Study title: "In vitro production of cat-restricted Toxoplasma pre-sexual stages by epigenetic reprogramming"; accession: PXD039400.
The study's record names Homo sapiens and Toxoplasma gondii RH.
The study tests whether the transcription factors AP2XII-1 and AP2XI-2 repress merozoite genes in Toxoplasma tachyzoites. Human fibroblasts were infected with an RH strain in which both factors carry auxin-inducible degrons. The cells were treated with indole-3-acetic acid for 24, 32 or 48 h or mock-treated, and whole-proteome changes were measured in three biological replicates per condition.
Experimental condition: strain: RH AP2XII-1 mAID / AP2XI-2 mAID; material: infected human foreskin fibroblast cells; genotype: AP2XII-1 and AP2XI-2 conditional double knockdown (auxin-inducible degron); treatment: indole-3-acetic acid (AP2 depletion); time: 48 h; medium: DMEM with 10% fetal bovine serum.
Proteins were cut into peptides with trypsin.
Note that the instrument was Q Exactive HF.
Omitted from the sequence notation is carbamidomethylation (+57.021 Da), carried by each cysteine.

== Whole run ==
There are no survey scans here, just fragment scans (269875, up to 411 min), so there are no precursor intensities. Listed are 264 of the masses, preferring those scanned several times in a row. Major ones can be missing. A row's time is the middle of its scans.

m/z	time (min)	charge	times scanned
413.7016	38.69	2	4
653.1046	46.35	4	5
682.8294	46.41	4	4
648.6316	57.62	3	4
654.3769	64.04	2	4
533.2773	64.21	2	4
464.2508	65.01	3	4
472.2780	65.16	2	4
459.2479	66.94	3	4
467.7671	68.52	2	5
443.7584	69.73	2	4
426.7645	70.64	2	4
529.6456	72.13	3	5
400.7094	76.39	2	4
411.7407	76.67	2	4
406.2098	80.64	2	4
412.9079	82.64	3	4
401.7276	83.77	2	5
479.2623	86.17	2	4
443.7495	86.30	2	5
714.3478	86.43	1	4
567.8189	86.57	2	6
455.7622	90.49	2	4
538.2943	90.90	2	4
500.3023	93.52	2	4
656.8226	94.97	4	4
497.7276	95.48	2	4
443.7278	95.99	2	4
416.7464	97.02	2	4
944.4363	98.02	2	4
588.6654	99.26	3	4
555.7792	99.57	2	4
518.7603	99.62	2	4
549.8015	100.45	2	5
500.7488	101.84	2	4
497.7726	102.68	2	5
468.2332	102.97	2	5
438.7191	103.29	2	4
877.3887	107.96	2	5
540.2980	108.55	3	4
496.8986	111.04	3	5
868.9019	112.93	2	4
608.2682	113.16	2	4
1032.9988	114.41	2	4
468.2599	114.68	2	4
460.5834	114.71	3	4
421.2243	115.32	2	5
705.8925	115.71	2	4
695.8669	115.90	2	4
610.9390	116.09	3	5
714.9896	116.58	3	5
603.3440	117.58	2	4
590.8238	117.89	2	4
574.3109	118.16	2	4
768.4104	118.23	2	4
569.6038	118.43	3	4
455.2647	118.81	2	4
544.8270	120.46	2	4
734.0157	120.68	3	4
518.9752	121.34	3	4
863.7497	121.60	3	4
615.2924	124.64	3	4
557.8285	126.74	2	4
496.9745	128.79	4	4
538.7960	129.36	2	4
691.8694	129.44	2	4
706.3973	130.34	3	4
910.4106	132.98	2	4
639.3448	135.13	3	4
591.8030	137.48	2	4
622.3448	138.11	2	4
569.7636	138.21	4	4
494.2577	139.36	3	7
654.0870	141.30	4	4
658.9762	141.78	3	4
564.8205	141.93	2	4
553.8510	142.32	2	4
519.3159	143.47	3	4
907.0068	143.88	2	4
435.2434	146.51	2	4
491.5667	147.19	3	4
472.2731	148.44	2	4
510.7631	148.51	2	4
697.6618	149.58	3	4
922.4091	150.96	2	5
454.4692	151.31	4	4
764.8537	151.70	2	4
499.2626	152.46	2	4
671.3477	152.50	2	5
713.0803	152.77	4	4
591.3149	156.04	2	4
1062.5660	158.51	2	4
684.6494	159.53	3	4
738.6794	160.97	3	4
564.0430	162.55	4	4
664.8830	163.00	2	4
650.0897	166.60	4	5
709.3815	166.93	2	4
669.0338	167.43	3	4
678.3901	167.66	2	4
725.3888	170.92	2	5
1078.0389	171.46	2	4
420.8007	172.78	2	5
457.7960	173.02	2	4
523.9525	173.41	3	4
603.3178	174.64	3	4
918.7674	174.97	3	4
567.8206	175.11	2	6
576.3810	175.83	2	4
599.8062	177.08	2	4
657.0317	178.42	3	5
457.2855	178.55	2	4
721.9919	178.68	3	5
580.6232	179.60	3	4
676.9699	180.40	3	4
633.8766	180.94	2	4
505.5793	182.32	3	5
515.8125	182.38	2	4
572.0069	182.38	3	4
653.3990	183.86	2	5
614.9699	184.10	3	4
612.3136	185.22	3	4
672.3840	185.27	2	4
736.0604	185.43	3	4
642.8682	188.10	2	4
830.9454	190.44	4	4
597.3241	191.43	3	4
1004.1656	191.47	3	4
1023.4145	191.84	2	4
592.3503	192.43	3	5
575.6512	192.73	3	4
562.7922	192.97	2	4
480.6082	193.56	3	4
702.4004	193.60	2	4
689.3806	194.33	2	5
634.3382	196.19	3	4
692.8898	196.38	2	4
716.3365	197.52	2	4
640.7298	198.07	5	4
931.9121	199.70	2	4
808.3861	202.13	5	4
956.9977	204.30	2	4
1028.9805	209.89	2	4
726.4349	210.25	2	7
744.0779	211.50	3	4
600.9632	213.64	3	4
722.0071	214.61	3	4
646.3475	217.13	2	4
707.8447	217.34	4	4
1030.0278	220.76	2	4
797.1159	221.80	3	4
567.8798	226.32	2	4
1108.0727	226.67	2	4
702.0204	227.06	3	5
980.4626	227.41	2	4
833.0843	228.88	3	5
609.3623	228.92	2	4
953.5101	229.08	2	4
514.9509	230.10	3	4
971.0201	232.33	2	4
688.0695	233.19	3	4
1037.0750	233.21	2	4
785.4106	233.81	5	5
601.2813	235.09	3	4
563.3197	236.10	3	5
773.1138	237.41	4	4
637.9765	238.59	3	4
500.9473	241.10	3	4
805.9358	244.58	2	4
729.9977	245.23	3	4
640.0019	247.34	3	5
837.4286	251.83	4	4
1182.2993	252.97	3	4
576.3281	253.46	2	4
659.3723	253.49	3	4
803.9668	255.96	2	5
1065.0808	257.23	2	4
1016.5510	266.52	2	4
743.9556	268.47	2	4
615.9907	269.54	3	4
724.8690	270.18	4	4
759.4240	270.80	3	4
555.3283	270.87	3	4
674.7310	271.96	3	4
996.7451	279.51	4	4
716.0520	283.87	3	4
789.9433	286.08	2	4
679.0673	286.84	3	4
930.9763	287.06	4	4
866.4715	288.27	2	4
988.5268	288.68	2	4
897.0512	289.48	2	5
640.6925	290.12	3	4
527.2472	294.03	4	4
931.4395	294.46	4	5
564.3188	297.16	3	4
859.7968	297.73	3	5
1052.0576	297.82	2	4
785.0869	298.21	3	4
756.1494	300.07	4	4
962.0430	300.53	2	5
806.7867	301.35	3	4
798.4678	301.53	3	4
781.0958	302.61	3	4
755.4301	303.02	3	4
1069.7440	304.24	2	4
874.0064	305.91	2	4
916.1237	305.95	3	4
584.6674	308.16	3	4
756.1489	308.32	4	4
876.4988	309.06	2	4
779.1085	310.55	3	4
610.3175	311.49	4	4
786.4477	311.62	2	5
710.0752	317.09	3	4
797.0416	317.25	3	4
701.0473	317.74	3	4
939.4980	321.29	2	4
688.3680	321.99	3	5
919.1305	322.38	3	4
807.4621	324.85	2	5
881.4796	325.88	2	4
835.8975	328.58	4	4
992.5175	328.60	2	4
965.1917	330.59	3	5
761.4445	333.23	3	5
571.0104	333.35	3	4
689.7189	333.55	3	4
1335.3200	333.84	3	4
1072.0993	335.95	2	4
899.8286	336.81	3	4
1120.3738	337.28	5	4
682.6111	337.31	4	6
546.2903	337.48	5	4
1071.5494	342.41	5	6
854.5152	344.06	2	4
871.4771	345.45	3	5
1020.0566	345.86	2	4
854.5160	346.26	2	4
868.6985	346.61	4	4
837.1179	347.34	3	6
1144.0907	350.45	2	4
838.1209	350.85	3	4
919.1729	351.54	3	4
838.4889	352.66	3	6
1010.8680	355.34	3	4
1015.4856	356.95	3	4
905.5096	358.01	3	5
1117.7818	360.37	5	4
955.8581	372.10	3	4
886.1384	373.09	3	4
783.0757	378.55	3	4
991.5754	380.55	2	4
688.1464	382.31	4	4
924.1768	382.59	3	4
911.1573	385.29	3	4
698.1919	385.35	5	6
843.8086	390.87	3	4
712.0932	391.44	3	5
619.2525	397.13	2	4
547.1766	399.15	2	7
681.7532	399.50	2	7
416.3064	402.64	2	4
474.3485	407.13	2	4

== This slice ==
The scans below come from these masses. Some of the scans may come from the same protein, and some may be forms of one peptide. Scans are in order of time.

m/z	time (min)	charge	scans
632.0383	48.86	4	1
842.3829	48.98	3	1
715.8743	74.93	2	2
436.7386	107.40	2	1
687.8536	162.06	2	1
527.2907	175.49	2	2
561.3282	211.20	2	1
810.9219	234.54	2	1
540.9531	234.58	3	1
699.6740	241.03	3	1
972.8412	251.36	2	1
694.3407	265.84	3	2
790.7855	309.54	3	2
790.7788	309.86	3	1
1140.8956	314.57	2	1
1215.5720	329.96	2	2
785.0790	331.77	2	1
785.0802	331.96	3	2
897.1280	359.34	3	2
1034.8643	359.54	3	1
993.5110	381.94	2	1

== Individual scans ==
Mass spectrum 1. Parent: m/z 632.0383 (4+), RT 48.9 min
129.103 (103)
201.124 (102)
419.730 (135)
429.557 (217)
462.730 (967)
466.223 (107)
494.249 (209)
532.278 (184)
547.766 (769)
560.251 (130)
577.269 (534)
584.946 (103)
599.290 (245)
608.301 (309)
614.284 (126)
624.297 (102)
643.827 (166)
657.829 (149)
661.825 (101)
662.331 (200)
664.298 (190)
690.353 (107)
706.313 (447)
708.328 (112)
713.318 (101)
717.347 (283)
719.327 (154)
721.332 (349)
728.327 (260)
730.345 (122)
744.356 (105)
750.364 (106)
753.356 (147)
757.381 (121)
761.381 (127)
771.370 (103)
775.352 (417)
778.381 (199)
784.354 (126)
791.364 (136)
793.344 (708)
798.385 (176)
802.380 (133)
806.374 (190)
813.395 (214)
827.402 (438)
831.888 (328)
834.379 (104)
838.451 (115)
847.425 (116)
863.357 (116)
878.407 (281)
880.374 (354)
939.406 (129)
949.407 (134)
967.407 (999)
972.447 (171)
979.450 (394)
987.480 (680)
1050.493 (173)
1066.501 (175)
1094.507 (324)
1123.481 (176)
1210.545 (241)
Annotation:
577.269 y5
706.313 y6
793.344 y7
880.374 y8
967.407 y9
1123.481 y11
1210.545 y12
784.354 b25^3
560.251 y5-17
863.357 y8-17
949.407 y9-18
778.381 b9-18
721.332 b16-18^2
Plausible peptides:
  EDPGLAAAAHASHSSGVSSSENNSSR (90%)
From: RNA cytidine acetyltransferase (BN1205_071125, V4YZY2, Toxoplasma gondii)

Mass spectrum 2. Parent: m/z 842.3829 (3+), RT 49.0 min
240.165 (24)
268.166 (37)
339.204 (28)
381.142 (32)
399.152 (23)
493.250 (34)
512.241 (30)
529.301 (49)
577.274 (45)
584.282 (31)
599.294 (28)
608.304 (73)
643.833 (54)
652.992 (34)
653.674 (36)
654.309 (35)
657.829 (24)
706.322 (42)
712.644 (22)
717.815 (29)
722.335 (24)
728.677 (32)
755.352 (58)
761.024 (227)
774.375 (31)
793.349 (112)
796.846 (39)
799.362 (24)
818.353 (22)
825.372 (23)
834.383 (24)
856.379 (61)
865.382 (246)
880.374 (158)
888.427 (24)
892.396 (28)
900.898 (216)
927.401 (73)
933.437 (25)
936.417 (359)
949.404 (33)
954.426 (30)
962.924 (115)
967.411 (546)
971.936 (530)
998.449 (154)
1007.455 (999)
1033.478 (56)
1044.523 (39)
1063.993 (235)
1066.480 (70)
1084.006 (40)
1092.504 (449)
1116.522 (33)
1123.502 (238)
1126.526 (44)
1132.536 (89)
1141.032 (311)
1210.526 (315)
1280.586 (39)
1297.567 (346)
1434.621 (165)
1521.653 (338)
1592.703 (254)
Same neutral mass as scan 1, at another charge and at about the same time. Recurring here: scan 1's y5, y6, y7, y8, y9, y11 and y12.
Annotation:
577.274 y5
706.322 y6
793.349 y7
880.374 y8
967.411 y9
1066.480 y10
1123.502 y11
1210.526 y12
1297.567 y13
1434.621 y14
717.815 y14^2
1521.653 y15
1592.703 y16
796.846 y16^2
865.382 y17^2
900.898 y18^2
936.417 y19^2
971.936 y20^2
1007.455 y21^2
1063.993 y22^2
1092.504 y23^2
728.677 y23^3
1141.032 y24^2
761.024 y24^3
799.362 y25^3
399.152 b4
512.241 b5
654.309 b7
933.437 b10
949.404 y9-18
856.379 y17-18^2
892.396 y18-17^2
927.401 y19-18^2
962.924 y20-18^2
998.449 y21-18^2
1084.006 y23-17^2
1132.536 y24-17^2
381.142 b4-18
268.166 int PGL
339.204 int PGLA
Plausible peptides:
  EDPGLAAAAHASHSSGVSSSENNSSR (99%)
From: RNA cytidine acetyltransferase (BN1205_071125, V4YZY2, Toxoplasma gondii)

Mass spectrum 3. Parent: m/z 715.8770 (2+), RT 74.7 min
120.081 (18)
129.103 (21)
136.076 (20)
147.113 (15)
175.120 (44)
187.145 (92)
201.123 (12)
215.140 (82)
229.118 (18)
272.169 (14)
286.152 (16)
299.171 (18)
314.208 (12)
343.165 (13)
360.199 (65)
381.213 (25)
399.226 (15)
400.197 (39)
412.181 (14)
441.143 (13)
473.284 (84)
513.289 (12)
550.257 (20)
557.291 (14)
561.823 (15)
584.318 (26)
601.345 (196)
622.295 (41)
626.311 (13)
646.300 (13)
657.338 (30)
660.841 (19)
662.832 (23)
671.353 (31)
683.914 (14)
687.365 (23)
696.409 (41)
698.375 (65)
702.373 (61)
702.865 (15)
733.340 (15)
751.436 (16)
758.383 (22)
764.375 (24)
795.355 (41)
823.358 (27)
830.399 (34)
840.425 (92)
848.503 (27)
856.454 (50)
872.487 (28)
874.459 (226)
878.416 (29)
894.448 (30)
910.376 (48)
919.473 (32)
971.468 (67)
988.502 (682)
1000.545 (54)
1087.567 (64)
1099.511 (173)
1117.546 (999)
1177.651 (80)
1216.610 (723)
Annotation:
175.120 y1
360.199 y3
473.284 y4
601.345 y5
874.459 y7
988.502 y8
1117.546 y9
1216.610 y10
215.140 b2
314.208 b3
557.291 b5
286.152 y2-17
584.318 y5-17
971.468 y8-17
187.145 a2
201.123 int VE-28
229.118 int VE
299.171 int QLG
Plausible peptides:
  TLVENCIQLGQR (99%)
From: RNA cytidine acetyltransferase (BN1205_071125, V4YZY2, Toxoplasma gondii)

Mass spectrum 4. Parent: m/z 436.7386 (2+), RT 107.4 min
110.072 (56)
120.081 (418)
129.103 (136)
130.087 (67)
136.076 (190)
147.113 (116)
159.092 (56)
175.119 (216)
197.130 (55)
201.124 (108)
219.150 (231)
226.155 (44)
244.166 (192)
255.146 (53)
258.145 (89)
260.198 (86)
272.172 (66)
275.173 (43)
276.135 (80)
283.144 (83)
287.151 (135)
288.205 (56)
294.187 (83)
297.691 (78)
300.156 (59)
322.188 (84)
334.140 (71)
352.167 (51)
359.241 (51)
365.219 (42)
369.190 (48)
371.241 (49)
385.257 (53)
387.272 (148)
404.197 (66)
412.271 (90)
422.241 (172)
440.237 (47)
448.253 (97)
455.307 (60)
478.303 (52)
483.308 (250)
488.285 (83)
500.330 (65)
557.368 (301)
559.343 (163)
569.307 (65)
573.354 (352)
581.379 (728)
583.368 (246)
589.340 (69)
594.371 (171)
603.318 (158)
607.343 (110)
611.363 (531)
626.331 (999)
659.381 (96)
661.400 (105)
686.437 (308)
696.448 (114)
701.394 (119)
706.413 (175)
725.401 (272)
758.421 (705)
Annotation:
147.113 y1
275.173 y2
422.241 y3
569.307 y4
626.331 y5
725.401 y6
129.103 y1-18
130.087 y1-17
258.145 y2-17
219.150 a2
352.167 int GFF
120.081 immonium F
Plausible peptides:
  FVGFFQK (99%)
From: RNA cytidine acetyltransferase (BN1205_071125, V4YZY2, Toxoplasma gondii)

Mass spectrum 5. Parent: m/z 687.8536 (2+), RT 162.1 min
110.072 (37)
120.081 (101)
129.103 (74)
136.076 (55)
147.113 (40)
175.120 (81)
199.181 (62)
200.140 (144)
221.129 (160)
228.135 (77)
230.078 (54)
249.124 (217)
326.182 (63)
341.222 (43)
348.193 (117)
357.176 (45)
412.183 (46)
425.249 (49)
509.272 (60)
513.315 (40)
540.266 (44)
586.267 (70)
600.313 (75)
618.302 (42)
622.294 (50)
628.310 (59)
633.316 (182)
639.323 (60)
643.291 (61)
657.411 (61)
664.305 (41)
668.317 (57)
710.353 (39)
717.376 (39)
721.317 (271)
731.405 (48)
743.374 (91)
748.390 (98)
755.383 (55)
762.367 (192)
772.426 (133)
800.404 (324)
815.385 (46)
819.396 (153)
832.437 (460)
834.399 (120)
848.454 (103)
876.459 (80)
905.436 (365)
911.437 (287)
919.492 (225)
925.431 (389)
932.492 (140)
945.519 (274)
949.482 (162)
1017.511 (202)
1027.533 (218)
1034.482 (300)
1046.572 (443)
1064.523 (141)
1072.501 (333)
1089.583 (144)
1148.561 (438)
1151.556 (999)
Annotation:
147.113 y1
664.305 y6
721.317 y7
834.399 y8
905.436 y9
1034.482 y10
228.135 b2
341.222 b3
129.103 y1-18
200.140 a2
Plausible peptides:
  NLLEALGGEEAMK (90%)
From: RNA cytidine acetyltransferase (BN1205_071125, V4YZY2, Toxoplasma gondii)

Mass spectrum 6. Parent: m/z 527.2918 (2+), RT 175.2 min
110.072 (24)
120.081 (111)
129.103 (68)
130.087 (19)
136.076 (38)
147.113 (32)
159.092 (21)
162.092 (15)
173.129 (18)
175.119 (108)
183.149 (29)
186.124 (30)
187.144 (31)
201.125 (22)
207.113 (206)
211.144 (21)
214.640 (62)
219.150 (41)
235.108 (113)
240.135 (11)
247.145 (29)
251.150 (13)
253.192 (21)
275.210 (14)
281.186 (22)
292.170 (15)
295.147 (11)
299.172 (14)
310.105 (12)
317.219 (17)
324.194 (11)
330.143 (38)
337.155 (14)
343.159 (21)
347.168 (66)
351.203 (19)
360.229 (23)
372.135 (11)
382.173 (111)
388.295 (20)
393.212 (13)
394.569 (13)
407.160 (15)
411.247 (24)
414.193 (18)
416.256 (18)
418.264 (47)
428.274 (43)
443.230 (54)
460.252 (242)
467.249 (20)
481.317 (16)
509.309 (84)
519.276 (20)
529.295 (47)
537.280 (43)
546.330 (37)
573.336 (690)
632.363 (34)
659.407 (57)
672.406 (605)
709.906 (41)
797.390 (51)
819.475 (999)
Annotation:
175.119 y1
347.168 y3
460.252 y4
573.336 y5
672.406 y6
819.475 y7
235.108 b2
382.173 b3
330.143 y3-17
443.230 y4-17
207.113 a2
219.150 int FV-28
247.145 int FV
295.147 int FF
360.229 int FVI
120.081 immonium F
Plausible peptides:
  SFFVIIGDR (99%)
From: RNA cytidine acetyltransferase (BN1205_071125, V4YZY2, Toxoplasma gondii)

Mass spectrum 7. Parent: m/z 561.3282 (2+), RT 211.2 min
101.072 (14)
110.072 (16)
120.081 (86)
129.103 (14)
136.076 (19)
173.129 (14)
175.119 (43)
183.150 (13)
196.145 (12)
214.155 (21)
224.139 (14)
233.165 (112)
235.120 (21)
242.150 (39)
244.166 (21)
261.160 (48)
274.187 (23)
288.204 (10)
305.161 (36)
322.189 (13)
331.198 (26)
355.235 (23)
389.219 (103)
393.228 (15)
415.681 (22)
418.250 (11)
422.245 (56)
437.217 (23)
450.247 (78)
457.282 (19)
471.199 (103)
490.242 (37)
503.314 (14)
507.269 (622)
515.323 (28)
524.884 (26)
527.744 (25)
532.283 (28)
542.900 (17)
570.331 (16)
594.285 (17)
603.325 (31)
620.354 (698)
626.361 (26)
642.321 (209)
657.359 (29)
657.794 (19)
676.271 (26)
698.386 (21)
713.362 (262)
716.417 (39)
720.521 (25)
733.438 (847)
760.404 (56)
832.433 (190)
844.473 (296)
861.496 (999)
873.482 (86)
Annotation:
175.119 y1
322.189 y2
393.228 y3
450.247 y4
507.269 y5
620.354 y6
733.438 y7
861.496 y8
261.160 b2
389.219 b3
305.161 y2-17
490.242 y5-17
603.325 y6-17
716.417 y7-17
844.473 y8-17
233.165 a2
214.155 int LQ-28
242.150 int LQ
355.235 int LQL
101.072 immonium Q
120.081 immonium F
Plausible peptides:
  FLQLLGGAFR (99%)
From: RNA cytidine acetyltransferase (BN1205_071125, V4YZY2, Toxoplasma gondii)

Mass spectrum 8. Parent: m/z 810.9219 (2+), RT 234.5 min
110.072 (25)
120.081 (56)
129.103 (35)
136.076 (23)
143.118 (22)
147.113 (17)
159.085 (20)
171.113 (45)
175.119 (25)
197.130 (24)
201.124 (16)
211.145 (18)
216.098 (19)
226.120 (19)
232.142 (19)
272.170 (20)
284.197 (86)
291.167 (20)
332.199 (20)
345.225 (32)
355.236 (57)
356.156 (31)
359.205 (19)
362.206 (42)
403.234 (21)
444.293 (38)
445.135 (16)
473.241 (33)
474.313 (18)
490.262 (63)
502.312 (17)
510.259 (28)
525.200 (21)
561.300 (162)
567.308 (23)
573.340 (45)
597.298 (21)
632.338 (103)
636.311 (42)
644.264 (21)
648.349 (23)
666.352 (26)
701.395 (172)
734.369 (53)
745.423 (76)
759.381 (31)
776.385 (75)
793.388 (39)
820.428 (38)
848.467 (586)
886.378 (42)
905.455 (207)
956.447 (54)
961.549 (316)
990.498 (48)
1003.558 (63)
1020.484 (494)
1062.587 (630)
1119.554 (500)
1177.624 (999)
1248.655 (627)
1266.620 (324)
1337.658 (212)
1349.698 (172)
Annotation:
147.113 y1
291.167 y3
362.206 y4
490.262 y5
561.300 y6
632.338 y7
745.423 y8
905.455 y9
1020.484 y10
1119.554 y11
1266.620 y12
1337.658 y13
171.113 b2
284.197 b3
355.236 b4
129.103 y1-18
473.241 y5-17
143.118 a2
216.098 int ASG
332.199 int LAF
120.081 immonium F
Plausible peptides:
  AVLAFVDCLAAQASGK (90%)
From: RNA cytidine acetyltransferase (BN1205_071125, V4YZY2, Toxoplasma gondii)
Probable co-eluting peptide: ASNTADTLFQEVLGR, charge 2, m/z 811.41; its peaks: y1 175.119, y2 232.142, y3 345.225, y4 444.293, y5 573.340, y6 701.395, y7 848.467, y8 961.549, y10 1177.624, y11 1248.655

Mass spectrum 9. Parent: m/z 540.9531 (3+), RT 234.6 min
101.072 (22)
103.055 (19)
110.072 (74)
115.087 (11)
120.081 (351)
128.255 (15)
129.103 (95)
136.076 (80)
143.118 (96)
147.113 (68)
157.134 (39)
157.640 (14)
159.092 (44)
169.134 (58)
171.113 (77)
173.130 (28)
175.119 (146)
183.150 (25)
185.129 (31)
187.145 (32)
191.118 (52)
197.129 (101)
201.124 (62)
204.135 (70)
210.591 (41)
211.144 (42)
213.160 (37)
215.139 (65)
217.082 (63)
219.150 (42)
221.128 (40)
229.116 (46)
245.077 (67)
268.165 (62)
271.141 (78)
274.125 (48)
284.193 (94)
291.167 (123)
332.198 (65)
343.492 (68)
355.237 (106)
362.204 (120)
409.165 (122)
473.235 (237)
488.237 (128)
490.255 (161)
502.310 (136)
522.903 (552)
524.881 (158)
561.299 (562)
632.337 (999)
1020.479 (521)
Same neutral mass as scan 8, in a different charge state and at about the same time. Recurring here: that scan's b3, b4, y1, y3, y4, y6, y7 and y10.
Annotation:
147.113 y1
204.135 y2
291.167 y3
362.204 y4
561.299 y6
632.337 y7
1020.479 y10
171.113 b2
284.193 b3
355.237 b4
129.103 y1-18
473.235 y5-17
143.118 a2
157.134 int LA-28
185.129 int LA
213.160 int VL
271.141 int AAQ
332.198 int LAF
101.072 immonium Q
120.081 immonium F
Plausible peptides:
  AVLAFVDCLAAQASGK (99%)
From: RNA cytidine acetyltransferase (BN1205_071125, V4YZY2, Toxoplasma gondii)

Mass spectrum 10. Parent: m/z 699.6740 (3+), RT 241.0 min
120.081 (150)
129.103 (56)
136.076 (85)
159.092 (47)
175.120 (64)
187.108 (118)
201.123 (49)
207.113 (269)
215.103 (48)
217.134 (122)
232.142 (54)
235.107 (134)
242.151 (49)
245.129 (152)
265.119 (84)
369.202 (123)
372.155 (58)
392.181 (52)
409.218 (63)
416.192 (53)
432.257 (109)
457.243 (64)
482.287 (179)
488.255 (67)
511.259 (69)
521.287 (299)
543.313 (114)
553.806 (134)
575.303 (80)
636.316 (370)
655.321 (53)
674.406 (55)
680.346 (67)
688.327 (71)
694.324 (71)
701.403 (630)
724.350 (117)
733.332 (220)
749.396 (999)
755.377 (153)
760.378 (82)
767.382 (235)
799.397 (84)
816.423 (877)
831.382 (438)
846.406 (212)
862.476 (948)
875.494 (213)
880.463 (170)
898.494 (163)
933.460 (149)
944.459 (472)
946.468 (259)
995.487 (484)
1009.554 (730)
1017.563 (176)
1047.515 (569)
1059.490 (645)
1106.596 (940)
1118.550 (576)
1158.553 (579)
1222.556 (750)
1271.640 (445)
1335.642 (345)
Annotation:
175.120 y1
232.142 y2
369.202 y3
482.287 y4
831.382 y7
416.192 y7^2
944.459 y8
1059.490 y9
1222.556 y10
1335.642 y11
235.107 b2
680.346 y6-64
767.382 y7-64
880.463 y8-64
1158.553 y10-64
1271.640 y11-64
488.255 b5-18
207.113 a2
392.181 int LYD
457.243 int SLQQ
120.081 immonium F
136.076 immonium Y
Plausible peptides:
  SFASLQQLYDLSM(+15.99)DIHGR (99%)
From: RNA cytidine acetyltransferase (BN1205_071125, V4YZY2, Toxoplasma gondii)
Probable co-eluting peptide: EYPFILDAFQR, charge 2, m/z 699.86; its peaks: y4 521.287, y5 636.316, y6 749.396, y7 862.476, y8 1009.554

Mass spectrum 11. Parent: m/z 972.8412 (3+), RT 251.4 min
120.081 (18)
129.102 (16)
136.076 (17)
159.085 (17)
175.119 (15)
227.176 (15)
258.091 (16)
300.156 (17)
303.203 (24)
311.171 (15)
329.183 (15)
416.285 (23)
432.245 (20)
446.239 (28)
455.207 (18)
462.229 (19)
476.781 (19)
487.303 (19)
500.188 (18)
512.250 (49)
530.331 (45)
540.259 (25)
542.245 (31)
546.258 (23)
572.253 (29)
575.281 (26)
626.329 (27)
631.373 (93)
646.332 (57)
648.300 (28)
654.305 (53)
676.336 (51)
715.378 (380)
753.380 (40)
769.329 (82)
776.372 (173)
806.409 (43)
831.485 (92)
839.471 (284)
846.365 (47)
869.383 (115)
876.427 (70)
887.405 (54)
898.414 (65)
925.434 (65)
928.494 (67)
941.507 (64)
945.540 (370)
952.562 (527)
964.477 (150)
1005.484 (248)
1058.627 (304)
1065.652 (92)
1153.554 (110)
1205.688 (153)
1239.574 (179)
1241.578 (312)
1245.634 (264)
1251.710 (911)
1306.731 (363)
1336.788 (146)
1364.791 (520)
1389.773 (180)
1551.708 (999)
Annotation:
462.229 y4
646.332 y6
1005.484 y9
1239.574 y11
1551.708 y14
776.372 y14^2
839.471 b9
952.562 b10
476.781 b10^2
1065.652 b11
1251.710 b13
1364.791 b14
129.102 y1-18
329.183 y3-18
887.405 y8-17
227.176 int LL
300.156 int LGE
648.300 int PSQSFT
120.081 immonium F
Plausible peptides:
  RLVVEGGGALLGELPSQSFTEELADEAK picked at isotope +1 (90%)
From: RNA cytidine acetyltransferase (BN1205_071125, V4YZY2, Toxoplasma gondii)

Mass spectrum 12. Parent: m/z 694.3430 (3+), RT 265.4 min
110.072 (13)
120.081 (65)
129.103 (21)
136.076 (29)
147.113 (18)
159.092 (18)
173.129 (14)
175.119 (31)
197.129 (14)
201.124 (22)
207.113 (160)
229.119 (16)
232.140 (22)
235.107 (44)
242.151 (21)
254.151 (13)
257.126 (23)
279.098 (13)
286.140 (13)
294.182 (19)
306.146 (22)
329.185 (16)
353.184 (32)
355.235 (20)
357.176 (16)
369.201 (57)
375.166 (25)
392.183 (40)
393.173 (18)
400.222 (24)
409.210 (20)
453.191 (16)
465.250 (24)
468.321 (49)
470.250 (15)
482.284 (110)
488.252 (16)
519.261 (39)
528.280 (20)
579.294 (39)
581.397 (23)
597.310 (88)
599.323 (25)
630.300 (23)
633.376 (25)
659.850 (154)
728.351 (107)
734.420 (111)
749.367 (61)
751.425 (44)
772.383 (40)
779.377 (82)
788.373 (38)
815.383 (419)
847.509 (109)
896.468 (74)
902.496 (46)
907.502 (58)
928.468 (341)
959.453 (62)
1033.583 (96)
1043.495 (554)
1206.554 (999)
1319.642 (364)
Relative to scan 10, the neutral mass is about 15.99 Da lighter. Recurring here: that scan's b2, y1, y2, y3 and y4. Moved by the same mass: that scan's y7 to 815.383, y8 to 928.468, y9 to 1043.495, y10 to 1206.554, y11 to 1319.642.
Annotation:
175.119 y1
232.140 y2
369.201 y3
482.284 y4
597.310 y5
728.351 y6
815.383 y7
928.468 y8
1043.495 y9
1206.554 y10
1319.642 y11
235.107 b2
306.146 b3
393.173 b4
579.294 y5-18
779.377 y13-18^2
375.166 b4-18
488.252 b5-18
207.113 a2
173.129 int SL-28
201.124 int SL
229.119 int DL
242.151 int LQ
257.126 int QQ
279.098 int YD
329.185 int SLQ
392.183 int LYD
400.222 int ASLQ
110.072 immonium H
120.081 immonium F
136.076 immonium Y
Plausible peptides:
  SFASLQQLYDLSMDIHGR (99%)
From: RNA cytidine acetyltransferase (BN1205_071125, V4YZY2, Toxoplasma gondii)

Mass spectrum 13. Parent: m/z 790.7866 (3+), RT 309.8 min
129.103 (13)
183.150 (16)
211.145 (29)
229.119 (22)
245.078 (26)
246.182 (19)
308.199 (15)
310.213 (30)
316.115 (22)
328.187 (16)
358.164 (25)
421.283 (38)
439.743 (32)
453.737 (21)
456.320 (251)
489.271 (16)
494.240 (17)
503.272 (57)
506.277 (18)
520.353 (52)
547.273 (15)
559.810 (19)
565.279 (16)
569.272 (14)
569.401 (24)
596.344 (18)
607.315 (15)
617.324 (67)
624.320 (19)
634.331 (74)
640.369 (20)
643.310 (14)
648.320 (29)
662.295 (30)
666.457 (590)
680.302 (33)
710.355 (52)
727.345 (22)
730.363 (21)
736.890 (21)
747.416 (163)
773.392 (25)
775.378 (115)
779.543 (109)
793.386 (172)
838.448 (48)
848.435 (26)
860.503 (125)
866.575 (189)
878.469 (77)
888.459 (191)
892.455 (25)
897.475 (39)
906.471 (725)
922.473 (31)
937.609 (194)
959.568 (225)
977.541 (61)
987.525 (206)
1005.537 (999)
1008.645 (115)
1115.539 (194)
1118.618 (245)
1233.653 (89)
Annotation:
246.182 y2
456.320 y4
569.401 y5
666.457 y6
779.543 y7
866.575 y8
937.609 y9
1008.645 y10
494.240 b5
565.279 b6
680.302 b7
793.386 b8
906.471 b9
453.737 b9^2
1005.537 b10
503.272 b10^2
1118.618 b11
559.810 b11^2
1233.653 b12
617.324 b12^2
129.103 y1-18
662.295 b7-18
775.378 b8-18
888.459 b9-18
987.525 b10-18
892.455 b18-18^2
977.541 a10
183.150 int IP-28
211.145 int IP
229.119 int DL
245.078 int DE
308.199 int PLP
310.213 int PIV
316.115 int DEA
328.187 int VID
358.164 int IDE
421.283 int IPLP
520.353 int PLPIV
Plausible peptides:
  EGLGHADLLVIDEAASIPLPIVK (99%)
From: RNA cytidine acetyltransferase (BN1205_071125, V4YZY2, Toxoplasma gondii)

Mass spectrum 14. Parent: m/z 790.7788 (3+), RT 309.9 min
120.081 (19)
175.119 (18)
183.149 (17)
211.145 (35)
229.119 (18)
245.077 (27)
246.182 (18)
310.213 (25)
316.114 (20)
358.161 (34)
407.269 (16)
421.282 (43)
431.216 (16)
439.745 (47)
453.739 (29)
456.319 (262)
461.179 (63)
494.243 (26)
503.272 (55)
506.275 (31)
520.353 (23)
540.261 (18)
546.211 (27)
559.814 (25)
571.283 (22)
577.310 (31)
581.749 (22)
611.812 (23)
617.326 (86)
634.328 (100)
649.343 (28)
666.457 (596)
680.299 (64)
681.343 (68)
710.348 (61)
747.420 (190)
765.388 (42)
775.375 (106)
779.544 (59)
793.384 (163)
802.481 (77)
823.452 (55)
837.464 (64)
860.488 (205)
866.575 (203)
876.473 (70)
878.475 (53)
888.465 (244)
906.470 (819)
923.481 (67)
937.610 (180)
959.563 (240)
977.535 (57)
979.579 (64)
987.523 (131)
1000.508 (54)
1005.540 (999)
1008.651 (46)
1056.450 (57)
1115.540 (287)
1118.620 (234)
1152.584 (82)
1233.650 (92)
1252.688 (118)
The same precursor as scan 13 and at about the same time. Recurring here: that scan's b12^2, y2, y4, y6, y7, y8, y9 and y10.
Annotation:
246.182 y2
456.319 y4
666.457 y6
779.544 y7
866.575 y8
937.610 y9
1008.651 y10
680.299 b7
793.384 b8
906.470 b9
453.739 b9^2
1005.540 b10
503.272 b10^2
1118.620 b11
559.814 b11^2
1233.650 b12
617.326 b12^2
775.375 b8-18
888.465 b9-18
987.523 b10-18
765.388 a8
878.475 a9
183.149 int IP-28
211.145 int IP
229.119 int DL
245.077 int DE
310.213 int PIV
316.114 int DEA
358.161 int IDE
421.282 int IPLP
520.353 int PLPIV
Plausible peptides:
  EGLGHADLLVIDEAASIPLPIVK (90%)
From: RNA cytidine acetyltransferase (BN1205_071125, V4YZY2, Toxoplasma gondii)

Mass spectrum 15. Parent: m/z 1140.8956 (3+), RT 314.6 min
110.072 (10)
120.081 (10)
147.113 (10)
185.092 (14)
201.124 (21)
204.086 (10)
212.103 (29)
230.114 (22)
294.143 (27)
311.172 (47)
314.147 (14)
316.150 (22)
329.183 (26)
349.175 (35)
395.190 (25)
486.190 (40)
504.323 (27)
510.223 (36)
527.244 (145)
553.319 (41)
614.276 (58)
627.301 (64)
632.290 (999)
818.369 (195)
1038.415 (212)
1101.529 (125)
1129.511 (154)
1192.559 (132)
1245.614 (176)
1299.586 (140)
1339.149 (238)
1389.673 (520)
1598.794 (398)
Annotation:
147.113 y1
349.175 y3
632.290 y6
818.369 y7
230.114 b2
329.183 b3
1245.614 b23^2
614.276 y6-18
212.103 b2-18
311.172 b3-18
527.244 b5-18
627.301 b6-17
201.124 int TV
316.150 int VTD
120.081 immonium F
Plausible peptides:
  QTVTDVTGEFSCILLRPAEVEGSLWPGESDK (60%)
  another sequence or form (40%)
From: RNA cytidine acetyltransferase (BN1205_071125, V4YZY2, Toxoplasma gondii), if the peptide is right

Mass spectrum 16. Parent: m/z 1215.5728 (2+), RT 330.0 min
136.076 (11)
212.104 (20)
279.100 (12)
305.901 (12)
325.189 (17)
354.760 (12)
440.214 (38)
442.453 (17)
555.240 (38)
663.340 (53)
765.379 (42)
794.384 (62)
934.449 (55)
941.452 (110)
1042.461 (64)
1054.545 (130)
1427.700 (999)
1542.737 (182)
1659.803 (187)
Annotation:
663.340 y6
794.384 y7
941.452 y8
1054.545 y9
1427.700 y12
1542.737 y13
212.104 int PN
279.100 int YD
325.189 int PNI
440.214 int DPNI
555.240 int PNIDD
136.076 immonium Y
Plausible peptides:
  GLYDPNIDDPFELFMSSTNVR (90%)
From: RNA cytidine acetyltransferase (BN1205_071125, V4YZY2, Toxoplasma gondii)

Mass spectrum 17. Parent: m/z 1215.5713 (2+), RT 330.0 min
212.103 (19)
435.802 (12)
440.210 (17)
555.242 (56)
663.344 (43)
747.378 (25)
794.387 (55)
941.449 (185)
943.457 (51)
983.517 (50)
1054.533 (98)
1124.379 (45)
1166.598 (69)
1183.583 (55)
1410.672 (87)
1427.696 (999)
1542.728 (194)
Same precursor as scan 16 and at about the same time. The peaks in common include that scan's y6, y7, y8, y9, y12 and y13.
Annotation:
663.344 y6
794.387 y7
941.449 y8
1054.533 y9
1183.583 y10
1427.696 y12
1542.728 y13
1410.672 y12-17
212.103 int PN
555.242 int PNIDD
Plausible peptides:
  GLYDPNIDDPFELFMSSTNVR (90%)
From: RNA cytidine acetyltransferase (BN1205_071125, V4YZY2, Toxoplasma gondii)

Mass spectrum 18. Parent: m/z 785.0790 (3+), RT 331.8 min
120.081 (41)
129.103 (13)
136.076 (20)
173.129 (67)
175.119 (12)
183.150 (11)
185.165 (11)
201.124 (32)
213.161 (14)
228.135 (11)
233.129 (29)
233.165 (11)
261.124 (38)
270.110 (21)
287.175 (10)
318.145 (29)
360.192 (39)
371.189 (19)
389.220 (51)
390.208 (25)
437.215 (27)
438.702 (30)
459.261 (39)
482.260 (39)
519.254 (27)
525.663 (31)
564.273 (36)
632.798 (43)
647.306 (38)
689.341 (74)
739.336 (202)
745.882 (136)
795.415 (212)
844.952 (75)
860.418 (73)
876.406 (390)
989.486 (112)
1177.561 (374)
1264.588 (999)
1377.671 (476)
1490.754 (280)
Annotation:
175.119 y1
390.208 y4
519.254 y5
739.336 y7
876.406 y8
438.702 y8^2
989.486 y9
1177.561 y11
1264.588 y12
632.798 y12^2
1377.671 y13
689.341 y13^2
1490.754 y14
745.882 y14^2
795.415 y15^2
844.952 y16^2
201.124 b2
173.129 a2
185.165 int VL-28
213.161 int VL
233.129 int PY-28
261.124 int PY
318.145 int GPY
360.192 int PYV
459.261 int PYVV
120.081 immonium F
136.076 immonium Y
Plausible peptides:
  SLFGPYVVLLSSTIHGYEGTGR (99%)
From: RNA cytidine acetyltransferase (BN1205_071125, V4YZY2, Toxoplasma gondii)

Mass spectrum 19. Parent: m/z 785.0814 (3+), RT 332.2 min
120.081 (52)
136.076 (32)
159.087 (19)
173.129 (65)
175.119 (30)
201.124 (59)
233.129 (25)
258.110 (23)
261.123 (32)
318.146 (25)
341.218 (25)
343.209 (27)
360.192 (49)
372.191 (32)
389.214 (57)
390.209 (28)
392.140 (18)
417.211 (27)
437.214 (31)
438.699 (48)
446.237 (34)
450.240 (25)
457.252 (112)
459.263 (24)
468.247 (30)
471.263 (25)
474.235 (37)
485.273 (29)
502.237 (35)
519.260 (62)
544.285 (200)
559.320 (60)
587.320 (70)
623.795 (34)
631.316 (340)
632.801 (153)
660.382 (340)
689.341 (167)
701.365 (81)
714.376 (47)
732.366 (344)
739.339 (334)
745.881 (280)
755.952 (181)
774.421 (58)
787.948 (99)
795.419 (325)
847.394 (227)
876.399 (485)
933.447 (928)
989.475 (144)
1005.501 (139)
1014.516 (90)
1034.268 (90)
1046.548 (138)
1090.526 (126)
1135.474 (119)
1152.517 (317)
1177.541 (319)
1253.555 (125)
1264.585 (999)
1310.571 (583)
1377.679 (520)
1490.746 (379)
Same precursor as scan 18 and at about the same time. Recurring here: scan 18's y11, y12, y12^2, y13, y13^2, y14, y14^2 and y15^2.
Annotation:
175.119 y1
390.209 y4
519.260 y5
739.339 y7
876.399 y8
438.699 y8^2
989.475 y9
1090.526 y10
1177.541 y11
1264.585 y12
632.801 y12^2
1377.679 y13
689.341 y13^2
1490.746 y14
745.881 y14^2
795.419 y15^2
201.124 b2
623.795 y12-18^2
173.129 a2
233.129 int PY-28
261.123 int PY
318.146 int GPY
360.192 int PYV
417.211 int GPYV
459.263 int PYVV
120.081 immonium F
136.076 immonium Y
Plausible peptides:
  SLFGPYVVLLSSTIHGYEGTGR (99%)
From: RNA cytidine acetyltransferase (BN1205_071125, V4YZY2, Toxoplasma gondii)

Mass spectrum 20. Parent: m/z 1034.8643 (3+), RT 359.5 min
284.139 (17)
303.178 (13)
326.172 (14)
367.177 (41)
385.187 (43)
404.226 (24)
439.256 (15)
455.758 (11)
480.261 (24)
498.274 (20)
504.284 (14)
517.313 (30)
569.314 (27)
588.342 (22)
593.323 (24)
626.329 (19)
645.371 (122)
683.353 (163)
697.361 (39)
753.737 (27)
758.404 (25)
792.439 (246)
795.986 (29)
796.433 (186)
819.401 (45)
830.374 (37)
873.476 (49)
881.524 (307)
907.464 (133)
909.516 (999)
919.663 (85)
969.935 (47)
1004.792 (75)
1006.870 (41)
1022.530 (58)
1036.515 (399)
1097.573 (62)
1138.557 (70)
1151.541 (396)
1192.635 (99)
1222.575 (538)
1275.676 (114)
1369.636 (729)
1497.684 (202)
Annotation:
303.178 y3
404.226 y4
517.313 y5
588.342 y6
645.371 y7
792.439 y8
907.464 y9
1036.515 y10
1151.541 y11
1222.575 y12
1369.636 y13
1497.684 y14
683.353 b7
796.433 b8
909.516 b9
1192.635 b11
1275.676 b12-18
881.524 a9
284.139 int PW
367.177 int PWT-18
385.187 int PWT
439.256 int DLIP
498.274 int IPWT
569.314 int PWTLA
Plausible peptides:
  GLRPSGDLIPWTLAQQFADEDFGALTGAR (99%)
From: RNA cytidine acetyltransferase (BN1205_071125, V4YZY2, Toxoplasma gondii)

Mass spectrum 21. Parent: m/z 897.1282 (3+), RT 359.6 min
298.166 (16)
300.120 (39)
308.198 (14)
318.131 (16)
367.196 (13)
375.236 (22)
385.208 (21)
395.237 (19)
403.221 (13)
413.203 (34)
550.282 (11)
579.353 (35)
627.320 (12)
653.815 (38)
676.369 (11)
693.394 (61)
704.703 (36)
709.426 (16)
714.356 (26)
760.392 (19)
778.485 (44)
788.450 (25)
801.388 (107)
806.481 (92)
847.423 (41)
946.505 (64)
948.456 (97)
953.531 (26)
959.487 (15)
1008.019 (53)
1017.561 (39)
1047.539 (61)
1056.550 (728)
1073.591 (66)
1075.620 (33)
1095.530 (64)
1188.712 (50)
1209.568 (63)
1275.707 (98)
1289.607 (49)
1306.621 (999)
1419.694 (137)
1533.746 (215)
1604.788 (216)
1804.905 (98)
Annotation:
375.236 y3
627.320 y5
714.356 y6
801.388 y7
948.456 y8
1095.530 y9
1209.568 y10
1306.621 y11
653.815 y11^2
1419.694 y12
1533.746 y13
1604.788 y14
1804.905 y16
1008.019 y18^2
1056.550 y19^2
318.131 b3
1047.539 y19-18^2
300.120 b3-18
413.203 b4-18
308.198 int PPL
579.353 int PPLSLA
Plausible peptides:
  ETSIFPPLSLANLPNFFSSHDLSR (99%)
From: RNA cytidine acetyltransferase (BN1205_071125, V4YZY2, Toxoplasma gondii)

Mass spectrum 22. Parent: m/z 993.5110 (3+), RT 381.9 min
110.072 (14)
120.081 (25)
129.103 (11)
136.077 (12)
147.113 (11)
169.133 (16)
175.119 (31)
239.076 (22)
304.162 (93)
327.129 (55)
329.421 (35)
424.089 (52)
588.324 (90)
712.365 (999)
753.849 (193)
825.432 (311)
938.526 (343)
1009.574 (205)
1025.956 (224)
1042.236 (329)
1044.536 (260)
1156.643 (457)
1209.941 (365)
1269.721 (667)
Annotation:
175.119 y1
304.162 y2
712.365 y6
825.432 y7
938.526 y8
1009.574 y9
1156.643 y10
1269.721 y11
327.129 int PND
110.072 immonium H
120.081 immonium F
Plausible peptides:
  NSPNDLM(+15.99)LMADAPAHLLFALLPPVDER picked at isotope +2 (55%)
  NSPNDLMLM(+15.99)ADAPAHLLFALLPPVDER picked at isotope +2 (35%)
  another sequence or form (10%)
Too few site-determining ions to place the modification firmly.
From: RNA cytidine acetyltransferase (BN1205_071125, V4YZY2, Toxoplasma gondii)

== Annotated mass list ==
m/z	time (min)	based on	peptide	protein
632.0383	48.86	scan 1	EDPGLAAAAHASHSSGVSSSENNSSR	RNA cytidine acetyltransferase (V4YZY2)
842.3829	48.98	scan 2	EDPGLAAAAHASHSSGVSSSENNSSR	RNA cytidine acetyltransferase (V4YZY2)
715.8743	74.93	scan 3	TLVENCIQLGQR	RNA cytidine acetyltransferase (V4YZY2)
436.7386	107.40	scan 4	FVGFFQK	RNA cytidine acetyltransferase (V4YZY2)
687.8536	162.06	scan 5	NLLEALGGEEAMK	RNA cytidine acetyltransferase (V4YZY2)
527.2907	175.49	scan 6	SFFVIIGDR	RNA cytidine acetyltransferase (V4YZY2)
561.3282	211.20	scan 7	FLQLLGGAFR	RNA cytidine acetyltransferase (V4YZY2)
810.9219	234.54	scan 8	AVLAFVDCLAAQASGK	RNA cytidine acetyltransferase (V4YZY2)
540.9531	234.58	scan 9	AVLAFVDCLAAQASGK	RNA cytidine acetyltransferase (V4YZY2)
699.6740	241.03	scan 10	SFASLQQLYDLSM(+15.99)DIHGR	RNA cytidine acetyltransferase (V4YZY2)
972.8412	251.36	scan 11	RLVVEGGGALLGELPSQSFTEELADEAK picked at isotope +1	RNA cytidine acetyltransferase (V4YZY2)
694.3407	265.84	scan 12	SFASLQQLYDLSMDIHGR	RNA cytidine acetyltransferase (V4YZY2)
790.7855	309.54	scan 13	EGLGHADLLVIDEAASIPLPIVK	RNA cytidine acetyltransferase (V4YZY2)
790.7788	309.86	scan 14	EGLGHADLLVIDEAASIPLPIVK	RNA cytidine acetyltransferase (V4YZY2)
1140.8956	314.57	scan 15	QTVTDVTGEFSCILLRPAEVEGSLWPGESDK (uncertain)	RNA cytidine acetyltransferase (V4YZY2), if the peptide is right
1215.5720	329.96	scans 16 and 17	GLYDPNIDDPFELFMSSTNVR	RNA cytidine acetyltransferase (V4YZY2)
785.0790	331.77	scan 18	SLFGPYVVLLSSTIHGYEGTGR	RNA cytidine acetyltransferase (V4YZY2)
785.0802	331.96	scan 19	SLFGPYVVLLSSTIHGYEGTGR	RNA cytidine acetyltransferase (V4YZY2)
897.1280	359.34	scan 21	ETSIFPPLSLANLPNFFSSHDLSR	RNA cytidine acetyltransferase (V4YZY2)
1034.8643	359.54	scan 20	GLRPSGDLIPWTLAQQFADEDFGALTGAR	RNA cytidine acetyltransferase (V4YZY2)
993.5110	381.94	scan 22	NSPNDLM(+15.99)LMADAPAHLLFALLPPVDER picked at isotope +2 (site uncertain)	RNA cytidine acetyltransferase (V4YZY2)

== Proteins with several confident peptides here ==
- Scans 1, 2, 3, 4, 5, 6, 7, 8, 9, 10, 11, 12, 13, 14, 16, 17, 18, 19, 20, 21 and 22: 15 peptides of RNA cytidine acetyltransferase (BN1205_071125, V4YZY2, Toxoplasma gondii). These scans cover residues 11-31, 82-102, 152-169, 284-299, 395-420, 449-493, 605-631, 662-690, 942-951, 979-1002, 1085-1091, 1114-1141 and 1153-1165 of its 1247 residues. Scan 15 may belong here too.